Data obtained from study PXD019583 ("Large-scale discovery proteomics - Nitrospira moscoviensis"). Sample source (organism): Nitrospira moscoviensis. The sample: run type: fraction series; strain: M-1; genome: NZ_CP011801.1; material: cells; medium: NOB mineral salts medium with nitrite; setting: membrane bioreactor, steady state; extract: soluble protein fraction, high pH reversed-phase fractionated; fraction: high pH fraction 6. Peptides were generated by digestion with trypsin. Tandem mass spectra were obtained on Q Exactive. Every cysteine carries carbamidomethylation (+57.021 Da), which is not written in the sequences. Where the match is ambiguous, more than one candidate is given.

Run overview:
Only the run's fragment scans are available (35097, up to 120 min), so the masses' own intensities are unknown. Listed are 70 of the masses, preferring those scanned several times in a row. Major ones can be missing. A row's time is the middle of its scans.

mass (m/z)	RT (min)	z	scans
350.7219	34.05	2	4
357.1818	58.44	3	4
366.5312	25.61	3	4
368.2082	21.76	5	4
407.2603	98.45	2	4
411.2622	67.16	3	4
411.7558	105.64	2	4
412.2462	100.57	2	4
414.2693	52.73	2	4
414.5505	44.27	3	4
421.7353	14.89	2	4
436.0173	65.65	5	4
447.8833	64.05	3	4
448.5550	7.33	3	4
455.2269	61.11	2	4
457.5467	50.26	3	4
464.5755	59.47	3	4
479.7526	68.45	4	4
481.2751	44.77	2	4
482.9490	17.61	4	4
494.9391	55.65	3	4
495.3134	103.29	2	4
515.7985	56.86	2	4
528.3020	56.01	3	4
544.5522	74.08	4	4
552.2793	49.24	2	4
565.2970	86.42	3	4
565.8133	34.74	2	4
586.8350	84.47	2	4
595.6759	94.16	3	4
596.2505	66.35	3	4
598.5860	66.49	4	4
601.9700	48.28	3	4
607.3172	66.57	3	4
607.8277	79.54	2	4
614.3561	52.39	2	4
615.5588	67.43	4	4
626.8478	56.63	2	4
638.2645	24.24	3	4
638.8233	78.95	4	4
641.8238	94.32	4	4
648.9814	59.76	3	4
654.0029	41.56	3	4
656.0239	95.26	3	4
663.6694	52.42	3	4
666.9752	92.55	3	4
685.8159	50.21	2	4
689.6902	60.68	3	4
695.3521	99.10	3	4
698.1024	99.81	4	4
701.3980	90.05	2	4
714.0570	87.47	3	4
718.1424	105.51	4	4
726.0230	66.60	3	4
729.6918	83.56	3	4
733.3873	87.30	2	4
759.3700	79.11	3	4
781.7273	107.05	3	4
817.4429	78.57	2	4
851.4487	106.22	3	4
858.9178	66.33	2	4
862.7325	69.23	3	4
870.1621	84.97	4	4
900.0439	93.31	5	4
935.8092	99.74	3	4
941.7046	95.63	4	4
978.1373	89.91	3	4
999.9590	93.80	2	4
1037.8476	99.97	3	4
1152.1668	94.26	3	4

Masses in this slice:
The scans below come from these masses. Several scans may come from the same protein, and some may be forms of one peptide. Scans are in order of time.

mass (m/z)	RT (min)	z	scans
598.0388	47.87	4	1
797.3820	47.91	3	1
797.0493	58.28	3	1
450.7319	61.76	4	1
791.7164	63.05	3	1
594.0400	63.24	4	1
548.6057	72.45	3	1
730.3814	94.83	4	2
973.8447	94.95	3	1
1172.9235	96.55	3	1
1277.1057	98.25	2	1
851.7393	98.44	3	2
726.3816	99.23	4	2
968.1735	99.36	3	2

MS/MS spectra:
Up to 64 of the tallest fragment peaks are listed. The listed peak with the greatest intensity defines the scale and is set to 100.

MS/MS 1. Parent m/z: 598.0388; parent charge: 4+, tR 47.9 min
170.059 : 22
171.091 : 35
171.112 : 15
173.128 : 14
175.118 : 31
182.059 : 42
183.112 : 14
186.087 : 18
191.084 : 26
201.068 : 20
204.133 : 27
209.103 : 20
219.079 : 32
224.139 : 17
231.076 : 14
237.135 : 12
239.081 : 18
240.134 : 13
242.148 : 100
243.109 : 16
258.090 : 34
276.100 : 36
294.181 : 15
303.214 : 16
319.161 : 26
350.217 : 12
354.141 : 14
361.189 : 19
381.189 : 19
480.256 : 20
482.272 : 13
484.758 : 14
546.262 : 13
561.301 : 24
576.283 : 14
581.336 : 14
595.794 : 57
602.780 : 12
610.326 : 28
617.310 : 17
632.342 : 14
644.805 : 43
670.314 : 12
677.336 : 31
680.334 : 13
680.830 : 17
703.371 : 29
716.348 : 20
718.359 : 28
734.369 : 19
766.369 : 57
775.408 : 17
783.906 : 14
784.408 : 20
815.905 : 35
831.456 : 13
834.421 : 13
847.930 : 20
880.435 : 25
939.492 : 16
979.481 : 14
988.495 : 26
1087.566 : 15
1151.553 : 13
Annotated peaks:
  204.133 y2
  319.161 y3
  561.301 y5
  632.342 y6
  703.371 y7
  834.421 y8
  1151.553 y11
  576.283 y11(2+)
  644.805 y12(2+)
  680.334 y13(2+)
  766.369 y15(2+)
  815.905 y16(2+)
  219.079 b2
  276.100 b3
  734.369 y15-64(2+)
  783.906 y16-64(2+)
  201.068 b2-18
  258.090 b3-18
  191.084 a2
  243.109 int(GGQ)
  381.189 int(TAAH)
  680.830 y13(2+) isotope
  784.408 y16-64(2+) isotope
Sequences that fit:
- MSGLGGQGAVTAAHVM(ox)AMAANKDGK, probability 85%
- MSGLGGQGAVTAAHVMAM(ox)AANKDGK, probability 15%

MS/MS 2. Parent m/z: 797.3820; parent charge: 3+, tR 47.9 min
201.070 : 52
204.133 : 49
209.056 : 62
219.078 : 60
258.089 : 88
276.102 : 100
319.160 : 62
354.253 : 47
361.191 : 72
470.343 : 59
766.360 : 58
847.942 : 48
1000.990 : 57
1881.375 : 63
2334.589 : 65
Annotated peaks:
  204.133 y2
  319.160 y3
  766.360 y15(2+)
  1000.990 y21(2+)
  219.078 b2
  276.102 b3
  201.070 b2-18
  258.089 b3-18
Sequences that fit:
- MSGLGGQGAVTAAHVM(ox)AMAANKDGK as its M+1 isotope, probability 45%
- MSGLGGQGAVTAAHVMAM(ox)AANKDGK as its M+1 isotope, probability 40%

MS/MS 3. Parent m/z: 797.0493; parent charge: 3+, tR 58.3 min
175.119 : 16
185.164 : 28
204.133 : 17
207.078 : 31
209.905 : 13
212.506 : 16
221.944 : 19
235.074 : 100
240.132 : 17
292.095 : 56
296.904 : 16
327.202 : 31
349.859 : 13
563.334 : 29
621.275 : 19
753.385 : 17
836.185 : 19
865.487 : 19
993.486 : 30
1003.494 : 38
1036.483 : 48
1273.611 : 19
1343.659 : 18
Annotated peaks:
  204.133 y2
  1036.483 y10
  1343.659 y13
  235.074 b2
  292.095 b3
  207.078 a2
Sequences that fit:
- M(ox)SGLGGQGAVTAAHVMAMAANKDGK, probability 60%
- something unlisted, probability 40%

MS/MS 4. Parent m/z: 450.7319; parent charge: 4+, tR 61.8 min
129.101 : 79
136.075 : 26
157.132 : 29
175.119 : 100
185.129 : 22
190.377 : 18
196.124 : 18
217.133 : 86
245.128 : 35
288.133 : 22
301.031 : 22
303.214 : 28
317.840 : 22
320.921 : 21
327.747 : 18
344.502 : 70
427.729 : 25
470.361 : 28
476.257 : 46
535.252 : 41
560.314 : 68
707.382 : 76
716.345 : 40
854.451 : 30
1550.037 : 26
Annotated peaks:
  175.119 y1
  303.214 y2
  560.314 y5
  707.382 y6
  854.451 y7
  427.729 y7(2+)
  476.257 y8(2+)
  317.840 y8(3+)
  535.252 b5
  217.133 int(PF-28)
  245.128 int(PF)
Sequences that fit:
- DGKFSISNPFFGAEKR, probability 90%

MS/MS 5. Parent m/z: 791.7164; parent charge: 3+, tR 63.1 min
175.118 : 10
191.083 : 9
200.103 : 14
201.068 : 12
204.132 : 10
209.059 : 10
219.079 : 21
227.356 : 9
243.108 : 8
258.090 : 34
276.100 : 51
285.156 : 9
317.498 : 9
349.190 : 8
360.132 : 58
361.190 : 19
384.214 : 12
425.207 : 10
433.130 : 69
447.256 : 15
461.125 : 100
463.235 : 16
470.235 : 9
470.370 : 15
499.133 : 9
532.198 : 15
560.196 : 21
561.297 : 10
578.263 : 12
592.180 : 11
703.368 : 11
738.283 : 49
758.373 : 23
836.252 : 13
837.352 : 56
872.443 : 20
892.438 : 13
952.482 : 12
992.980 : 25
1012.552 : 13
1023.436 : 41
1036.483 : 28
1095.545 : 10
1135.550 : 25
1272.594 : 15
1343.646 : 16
Relative to scan 1, the neutral mass is about 16.00 Da lighter. Shared peaks include scan 1's b2, b3, y2, y5 and y7. Shifted by that mass, divided by the ion's charge: scan 1's y11 to 1135.550, y15(2+) to 758.373.
Annotated peaks:
  204.132 y2
  447.256 y4
  561.297 y5
  703.368 y7
  1036.483 y10
  1135.550 y11
  1272.594 y12
  1343.646 y13
  758.373 y15(2+)
  992.980 y21(2+)
  219.079 b2
  276.100 b3
  201.068 b2-18
  258.090 b3-18
  191.083 a2
  243.108 int(GGQ)
  285.156 int(GLGG)
Sequences that fit:
- MSGLGGQGAVTAAHVMAMAANKDGK, probability 99%

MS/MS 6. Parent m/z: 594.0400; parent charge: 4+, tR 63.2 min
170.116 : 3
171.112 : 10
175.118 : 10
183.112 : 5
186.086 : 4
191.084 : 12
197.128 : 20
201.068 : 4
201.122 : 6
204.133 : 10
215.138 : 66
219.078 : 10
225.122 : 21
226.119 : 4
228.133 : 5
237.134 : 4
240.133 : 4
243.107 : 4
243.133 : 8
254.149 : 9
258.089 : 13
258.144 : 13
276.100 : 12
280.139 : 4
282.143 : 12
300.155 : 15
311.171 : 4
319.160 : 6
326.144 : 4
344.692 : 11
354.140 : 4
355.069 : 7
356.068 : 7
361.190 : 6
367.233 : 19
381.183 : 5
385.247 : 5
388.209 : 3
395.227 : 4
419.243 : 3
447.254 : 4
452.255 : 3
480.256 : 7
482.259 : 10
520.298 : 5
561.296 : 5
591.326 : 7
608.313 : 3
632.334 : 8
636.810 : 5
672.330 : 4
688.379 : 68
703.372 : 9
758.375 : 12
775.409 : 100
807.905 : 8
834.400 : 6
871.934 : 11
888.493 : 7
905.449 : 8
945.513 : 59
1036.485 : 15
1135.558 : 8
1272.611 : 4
Same neutral mass as scan 5, at another charge and at about the same time. The peaks in common include that scan's y2, y4, y5, y7, y10, y11, y12 and y15(2+).
Annotated peaks:
  204.133 y2
  319.160 y3
  447.254 y4
  561.296 y5
  632.334 y6
  703.372 y7
  905.449 y9
  1036.485 y10
  1135.558 y11
  1272.611 y12
  636.810 y12(2+)
  672.330 y13(2+)
  758.375 y15(2+)
  807.905 y16(2+)
  871.934 y18(2+)
  219.078 b2
  276.100 b3
  201.068 b2-18
  258.089 b3-18
  191.084 a2
  228.133 int(GLG)
  240.133 int(SGL-18)
  243.107 int(GGQ)
  258.144 int(SGL)
  280.139 int(AAH)
  381.183 int(TAAH)
Sequences that fit:
- MSGLGGQGAVTAAHVMAMAANKDGK, probability 99%

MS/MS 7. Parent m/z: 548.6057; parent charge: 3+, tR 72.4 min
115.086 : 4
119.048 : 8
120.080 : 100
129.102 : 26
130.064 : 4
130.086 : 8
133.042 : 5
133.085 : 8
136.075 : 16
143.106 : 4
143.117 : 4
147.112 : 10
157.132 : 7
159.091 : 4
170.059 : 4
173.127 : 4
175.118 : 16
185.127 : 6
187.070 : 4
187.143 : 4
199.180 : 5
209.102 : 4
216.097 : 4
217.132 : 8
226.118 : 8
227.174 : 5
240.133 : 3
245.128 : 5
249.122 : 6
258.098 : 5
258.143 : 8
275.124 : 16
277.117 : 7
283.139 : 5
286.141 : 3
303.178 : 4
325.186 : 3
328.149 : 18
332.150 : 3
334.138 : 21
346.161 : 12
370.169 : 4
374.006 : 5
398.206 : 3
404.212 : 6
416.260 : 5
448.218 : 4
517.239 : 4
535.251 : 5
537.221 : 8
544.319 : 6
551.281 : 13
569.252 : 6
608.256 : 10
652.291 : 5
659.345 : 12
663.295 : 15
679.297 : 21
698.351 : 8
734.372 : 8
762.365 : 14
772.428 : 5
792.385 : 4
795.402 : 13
Relative to scan 4, the neutral mass is about 156.10 Da lighter. The peaks in common include scan 4's b5. Moved by the same mass, divided by the ion's charge: that scan's y2 to 147.112 (y1 here), y5 to 404.212 (y4 here), y6 to 551.281 (y5 here), y7 to 698.351 (y6 here), y8(2+) to 398.206 (y7(2+) here).
Annotated peaks:
  147.112 y1
  404.212 y4
  551.281 y5
  698.351 y6
  795.402 y7
  398.206 y7(2+)
  448.218 b4
  535.251 b5
  129.102 y1-18
  130.086 y1-17
  258.143 y2-18
  283.139 b3-18
  216.097 b4-17(2+)
  517.239 b5-18
  120.080 F immonium
Sequences that fit:
- DGKFSISNPFFGAEK, probability 99%

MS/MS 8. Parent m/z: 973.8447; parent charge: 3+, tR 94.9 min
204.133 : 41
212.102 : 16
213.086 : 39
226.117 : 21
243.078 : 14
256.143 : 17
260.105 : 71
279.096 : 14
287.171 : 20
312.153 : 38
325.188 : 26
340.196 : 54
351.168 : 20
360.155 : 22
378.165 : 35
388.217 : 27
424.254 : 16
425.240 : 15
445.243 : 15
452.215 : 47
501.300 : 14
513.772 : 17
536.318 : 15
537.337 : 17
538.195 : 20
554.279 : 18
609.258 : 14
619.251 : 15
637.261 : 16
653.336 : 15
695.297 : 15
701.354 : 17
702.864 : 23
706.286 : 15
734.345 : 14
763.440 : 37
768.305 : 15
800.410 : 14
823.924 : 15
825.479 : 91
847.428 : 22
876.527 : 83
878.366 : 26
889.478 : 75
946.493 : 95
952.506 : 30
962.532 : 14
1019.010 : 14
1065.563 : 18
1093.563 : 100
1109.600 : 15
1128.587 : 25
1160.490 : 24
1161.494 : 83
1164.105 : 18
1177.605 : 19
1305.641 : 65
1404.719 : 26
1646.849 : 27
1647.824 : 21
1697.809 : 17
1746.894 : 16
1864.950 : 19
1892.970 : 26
Annotated peaks:
  204.133 y2
  351.168 y3
  452.215 y4
  889.478 y8
  445.243 y8(2+)
  513.772 y9(2+)
  701.354 y12(2+)
  734.345 b6
  847.428 b7
  946.493 b8
  1093.563 b9
  1305.641 b11
  1404.719 b12
  702.864 b12(2+)
  1646.849 b14
  823.924 b14(2+)
  1892.970 b16
  1177.605 b20(2+)
  287.171 y3-64
  388.217 y4-64
  501.300 y5-64
  825.479 y8-64
  962.532 y9-64
  1109.600 y10-64
  1065.563 a9
  312.153 int(PDV)
  325.188 int(PQV)
  360.155 int(FPD)
  425.240 int(PDVI)
  554.279 int(PDVIE)
Sequences that fit:
- IYDRGELVFPDVIEVFHPQVITM(ox)GK as its M+1 isotope, probability 99%

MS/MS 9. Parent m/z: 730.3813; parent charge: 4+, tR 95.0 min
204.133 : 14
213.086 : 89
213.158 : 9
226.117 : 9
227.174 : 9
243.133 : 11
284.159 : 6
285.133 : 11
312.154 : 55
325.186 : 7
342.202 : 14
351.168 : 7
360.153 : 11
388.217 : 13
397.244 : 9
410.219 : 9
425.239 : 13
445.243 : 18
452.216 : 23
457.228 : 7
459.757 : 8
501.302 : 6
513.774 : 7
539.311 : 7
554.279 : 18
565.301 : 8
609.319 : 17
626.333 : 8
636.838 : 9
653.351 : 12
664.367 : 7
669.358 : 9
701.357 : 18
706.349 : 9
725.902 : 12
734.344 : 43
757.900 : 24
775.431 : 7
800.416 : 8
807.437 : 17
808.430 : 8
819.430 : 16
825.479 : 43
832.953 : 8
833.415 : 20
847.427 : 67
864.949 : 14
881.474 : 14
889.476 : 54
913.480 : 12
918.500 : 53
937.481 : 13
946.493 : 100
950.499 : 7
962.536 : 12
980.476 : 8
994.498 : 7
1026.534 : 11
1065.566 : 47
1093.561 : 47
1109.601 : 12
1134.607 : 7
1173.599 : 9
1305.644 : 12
Annotated peaks:
  204.133 y2
  351.168 y3
  452.216 y4
  565.301 y5
  664.367 y6
  889.476 y8
  445.243 y8(2+)
  1026.534 y9
  513.774 y9(2+)
  1173.599 y10
  636.838 y11(2+)
  701.357 y12(2+)
  757.900 y13(2+)
  807.437 y14(2+)
  864.949 y15(2+)
  913.480 y16(2+)
  609.319 y16(3+)
  734.344 b6
  847.427 b7
  946.493 b8
  1093.561 b9
  1305.644 b11
  388.217 y4-64
  501.302 y5-64
  825.479 y8-64
  962.536 y9-64
  1109.601 y10-64
  669.358 y12-64(2+)
  725.902 y13-64(2+)
  832.953 y15-64(2+)
  881.474 y16-64(2+)
  706.349 a6
  819.430 a7
  918.500 a8
  1065.566 a9
  213.086 int(PD)
  213.158 int(LV)
  226.117 int(PQ)
  243.133 int(EL)
  285.133 int(FH)
  312.154 int(PDV)
  325.186 int(PQV)
  342.202 int(ELV)
  360.153 int(FPD)
  425.239 int(PDVI)
  457.228 int(DVIE)
  554.279 int(PDVIE)
  653.351 int(PDVIEV)
Sequences that fit:
- IYDRGELVFPDVIEVFHPQVITM(ox)GK, probability 99%

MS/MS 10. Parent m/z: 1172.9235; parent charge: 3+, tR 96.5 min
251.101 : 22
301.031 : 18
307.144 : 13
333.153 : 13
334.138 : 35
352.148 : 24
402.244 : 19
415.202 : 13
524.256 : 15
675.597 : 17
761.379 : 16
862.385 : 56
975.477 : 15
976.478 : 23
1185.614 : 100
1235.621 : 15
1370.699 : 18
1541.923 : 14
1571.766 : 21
Annotated peaks:
  402.244 y3
  862.385 y7
  975.477 y8
  1185.614 y10
  1370.699 y12
  1571.766 y14
  251.101 b2
  352.148 b3
  334.138 b3-18
  976.478 y8 isotope
Sequences that fit:
- SYTMPFYSGIKEGGVVIINSGQPLLSEEDVQR as its M+3 isotope, probability 90%

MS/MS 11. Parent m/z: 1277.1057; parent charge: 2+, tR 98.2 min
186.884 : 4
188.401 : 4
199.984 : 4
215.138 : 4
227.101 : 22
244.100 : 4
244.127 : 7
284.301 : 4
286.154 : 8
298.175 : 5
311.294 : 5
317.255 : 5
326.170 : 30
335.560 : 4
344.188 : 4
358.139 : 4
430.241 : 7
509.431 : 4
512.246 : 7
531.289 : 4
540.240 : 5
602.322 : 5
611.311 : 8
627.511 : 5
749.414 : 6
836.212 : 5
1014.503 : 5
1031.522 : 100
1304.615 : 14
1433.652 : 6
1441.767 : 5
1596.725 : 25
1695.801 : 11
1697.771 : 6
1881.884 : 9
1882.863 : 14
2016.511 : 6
Annotated peaks:
  430.241 y4
  531.289 y5
  602.322 y6
  1031.522 y10
  1304.615 y13
  1433.652 y14
  1596.725 y15
  1695.801 y16
  1881.884 y17
  215.138 b2
  1014.503 y10-17
  227.101 int(PE)
  286.154 int(VW)
  326.170 int(PEV)
  358.139 int(MPE)
  512.246 int(PEVW)
Sequences that fit:
- ITMPEVWVYESADPNAFATGPTR as its M+1 isotope, probability 90%

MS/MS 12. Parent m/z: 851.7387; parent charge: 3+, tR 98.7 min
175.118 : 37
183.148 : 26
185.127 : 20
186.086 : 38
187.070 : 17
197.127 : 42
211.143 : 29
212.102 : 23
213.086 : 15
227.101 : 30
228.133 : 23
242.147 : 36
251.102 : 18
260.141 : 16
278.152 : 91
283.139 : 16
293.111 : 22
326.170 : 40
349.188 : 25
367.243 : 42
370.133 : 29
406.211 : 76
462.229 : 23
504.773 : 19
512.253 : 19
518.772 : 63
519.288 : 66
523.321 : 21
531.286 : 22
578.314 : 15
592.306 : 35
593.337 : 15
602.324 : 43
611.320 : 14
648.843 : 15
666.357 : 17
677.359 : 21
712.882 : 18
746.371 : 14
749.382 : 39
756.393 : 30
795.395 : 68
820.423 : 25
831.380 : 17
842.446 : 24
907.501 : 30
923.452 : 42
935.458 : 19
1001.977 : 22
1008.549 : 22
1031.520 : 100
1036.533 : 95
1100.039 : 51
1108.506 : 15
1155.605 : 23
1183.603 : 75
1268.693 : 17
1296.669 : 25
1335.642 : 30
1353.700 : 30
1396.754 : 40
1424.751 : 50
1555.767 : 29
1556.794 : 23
Annotated peaks:
  175.118 y1
  531.286 y5
  602.324 y6
  749.382 y7
  820.423 y8
  1031.520 y10
  1335.642 b11
  197.127 b2-18
Sequences that fit:
- ITMPEVWVYESADPNAFATGPTR as its M+1 isotope, probability 90%

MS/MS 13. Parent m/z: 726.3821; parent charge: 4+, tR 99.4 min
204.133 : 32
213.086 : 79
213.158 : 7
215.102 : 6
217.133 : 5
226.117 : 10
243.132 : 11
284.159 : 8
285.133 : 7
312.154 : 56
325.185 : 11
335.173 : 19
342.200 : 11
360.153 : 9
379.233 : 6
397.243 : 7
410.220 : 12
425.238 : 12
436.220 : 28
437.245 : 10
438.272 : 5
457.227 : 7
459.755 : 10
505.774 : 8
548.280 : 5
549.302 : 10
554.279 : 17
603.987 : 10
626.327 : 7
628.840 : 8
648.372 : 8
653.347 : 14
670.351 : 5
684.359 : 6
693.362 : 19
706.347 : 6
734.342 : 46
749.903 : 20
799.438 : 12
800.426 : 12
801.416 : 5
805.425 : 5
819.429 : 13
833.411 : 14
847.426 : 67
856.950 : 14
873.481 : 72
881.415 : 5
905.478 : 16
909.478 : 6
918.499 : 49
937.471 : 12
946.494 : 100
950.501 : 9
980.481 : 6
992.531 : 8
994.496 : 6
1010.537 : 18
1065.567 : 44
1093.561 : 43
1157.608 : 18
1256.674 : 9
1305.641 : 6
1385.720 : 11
Relative to scan 9, the neutral mass is about 16.00 Da lighter. The peaks in common include that scan's b6, b7, b8, b9, b11 and y2. Moved by the same mass: that scan's y3 to 335.173, y4 to 436.220, y5 to 549.302, y6 to 648.372, y8 to 873.481.
Annotated peaks:
  204.133 y2
  335.173 y3
  436.220 y4
  549.302 y5
  648.372 y6
  873.481 y8
  437.245 y8(2+)
  1010.537 y9
  505.774 y9(2+)
  1157.608 y10
  1256.674 y11
  628.840 y11(2+)
  1385.720 y12
  693.362 y12(2+)
  749.903 y13(2+)
  799.438 y14(2+)
  856.950 y15(2+)
  905.478 y16(2+)
  603.987 y16(3+)
  548.280 b4
  734.342 b6
  847.426 b7
  946.494 b8
  1093.561 b9
  1305.641 b11
  992.531 y9-18
  684.359 y12-18(2+)
  706.347 a6
  819.429 a7
  918.499 a8
  1065.567 a9
  213.086 int(PD)
  213.158 int(LV)
  215.102 int(DV)
  226.117 int(PQ)
  243.132 int(EL)
  285.133 int(FH)
  312.154 int(PDV)
  325.185 int(PQV)
  342.200 int(ELV)
  360.153 int(FPD)
  425.238 int(PDVI)
  438.272 int(PQVI)
  457.227 int(DVIE)
  554.279 int(PDVIE)
  653.347 int(PDVIEV)
  670.351 int(PQVITM)
Sequences that fit:
- IYDRGELVFPDVIEVFHPQVITMGK, probability 99%

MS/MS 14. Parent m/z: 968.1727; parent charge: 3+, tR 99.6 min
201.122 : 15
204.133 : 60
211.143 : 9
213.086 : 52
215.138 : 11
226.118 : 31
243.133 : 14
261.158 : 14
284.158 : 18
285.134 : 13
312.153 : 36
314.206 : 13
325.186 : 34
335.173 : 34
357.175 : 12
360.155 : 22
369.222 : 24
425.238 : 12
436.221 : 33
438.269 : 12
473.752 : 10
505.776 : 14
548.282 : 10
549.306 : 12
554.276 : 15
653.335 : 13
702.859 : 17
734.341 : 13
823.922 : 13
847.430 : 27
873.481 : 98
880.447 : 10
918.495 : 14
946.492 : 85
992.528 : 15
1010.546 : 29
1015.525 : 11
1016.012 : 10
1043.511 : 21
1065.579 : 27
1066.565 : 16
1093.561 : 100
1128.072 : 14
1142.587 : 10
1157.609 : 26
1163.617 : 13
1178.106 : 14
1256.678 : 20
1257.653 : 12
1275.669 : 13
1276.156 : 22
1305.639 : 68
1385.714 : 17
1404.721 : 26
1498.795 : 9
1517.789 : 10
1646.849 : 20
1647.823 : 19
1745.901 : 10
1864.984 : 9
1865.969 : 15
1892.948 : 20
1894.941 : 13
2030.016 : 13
The same neutral mass as scan 13, at another charge and at about the same time. Shared peaks include scan 13's y4, y5, y8, y9, y9(2+), y10, y11 and y12.
Annotated peaks:
  204.133 y2
  335.173 y3
  436.221 y4
  549.306 y5
  873.481 y8
  1010.546 y9
  505.776 y9(2+)
  1157.609 y10
  1256.678 y11
  1385.714 y12
  1498.795 y13
  1178.106 y21(2+)
  548.282 b4
  734.341 b6
  847.430 b7
  946.492 b8
  473.752 b8(2+)
  1093.561 b9
  1305.639 b11
  653.335 b11(2+)
  1404.721 b12
  702.859 b12(2+)
  1517.789 b13
  1646.849 b14
  823.922 b14(2+)
  1745.901 b15
  1892.948 b16
  2030.016 b17
  1015.525 b17(2+)
  1128.072 b19(2+)
  992.528 y9-18
  1275.669 b22-18(2+)
  1276.156 b22-17(2+)
  918.495 a8
  1864.984 a16
  213.086 int(PD)
  215.138 int(IT)
  226.118 int(PQ)
  243.133 int(EL)
  285.134 int(FH)
  312.153 int(PDV)
  314.206 int(VIT)
  325.186 int(PQV)
  360.155 int(FPD)
  425.238 int(PDVI)
  438.269 int(PQVI)
  554.276 int(PDVIE)
Sequences that fit:
- IYDRGELVFPDVIEVFHPQVITMGK, probability 99%

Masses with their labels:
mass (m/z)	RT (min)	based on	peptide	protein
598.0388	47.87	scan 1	MSGLGGQGAVTAAHVM(ox)AMAANKDGK (site uncertain)	porC
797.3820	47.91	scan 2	MSGLGGQGAVTAAHVM(ox)AMAANKDGK as its M+1 isotope (site uncertain)	porC
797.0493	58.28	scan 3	M(ox)SGLGGQGAVTAAHVMAMAANKDGK (uncertain)	porC, if the peptide is right
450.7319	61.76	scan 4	DGKFSISNPFFGAEKR	porC
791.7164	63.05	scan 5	MSGLGGQGAVTAAHVMAMAANKDGK	porC
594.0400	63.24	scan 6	MSGLGGQGAVTAAHVMAMAANKDGK	porC
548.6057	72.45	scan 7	DGKFSISNPFFGAEK	porC
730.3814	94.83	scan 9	IYDRGELVFPDVIEVFHPQVITM(ox)GK	porC
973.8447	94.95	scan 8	IYDRGELVFPDVIEVFHPQVITM(ox)GK as its M+1 isotope	porC
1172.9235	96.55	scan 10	SYTMPFYSGIKEGGVVIINSGQPLLSEEDVQR as its M+3 isotope	porC
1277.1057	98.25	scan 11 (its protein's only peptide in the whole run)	ITMPEVWVYESADPNAFATGPTR as its M+1 isotope	htpX (rests on one peptide)
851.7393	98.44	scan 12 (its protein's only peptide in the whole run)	ITMPEVWVYESADPNAFATGPTR as its M+1 isotope	htpX (rests on one peptide)
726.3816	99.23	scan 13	IYDRGELVFPDVIEVFHPQVITMGK	porC
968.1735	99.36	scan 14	IYDRGELVFPDVIEVFHPQVITMGK	porC

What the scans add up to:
- Scans 1, 2, 4, 5, 6, 7, 8, 9, 10, 13 and 14: 5 peptides of Pyruvate:ferredoxin oxidoreductase gamma subunit (porC, A0A0K2G9G6). These scans cover residues 10-47 and 62-118 of its 235 residues. Scan 3 may belong here too.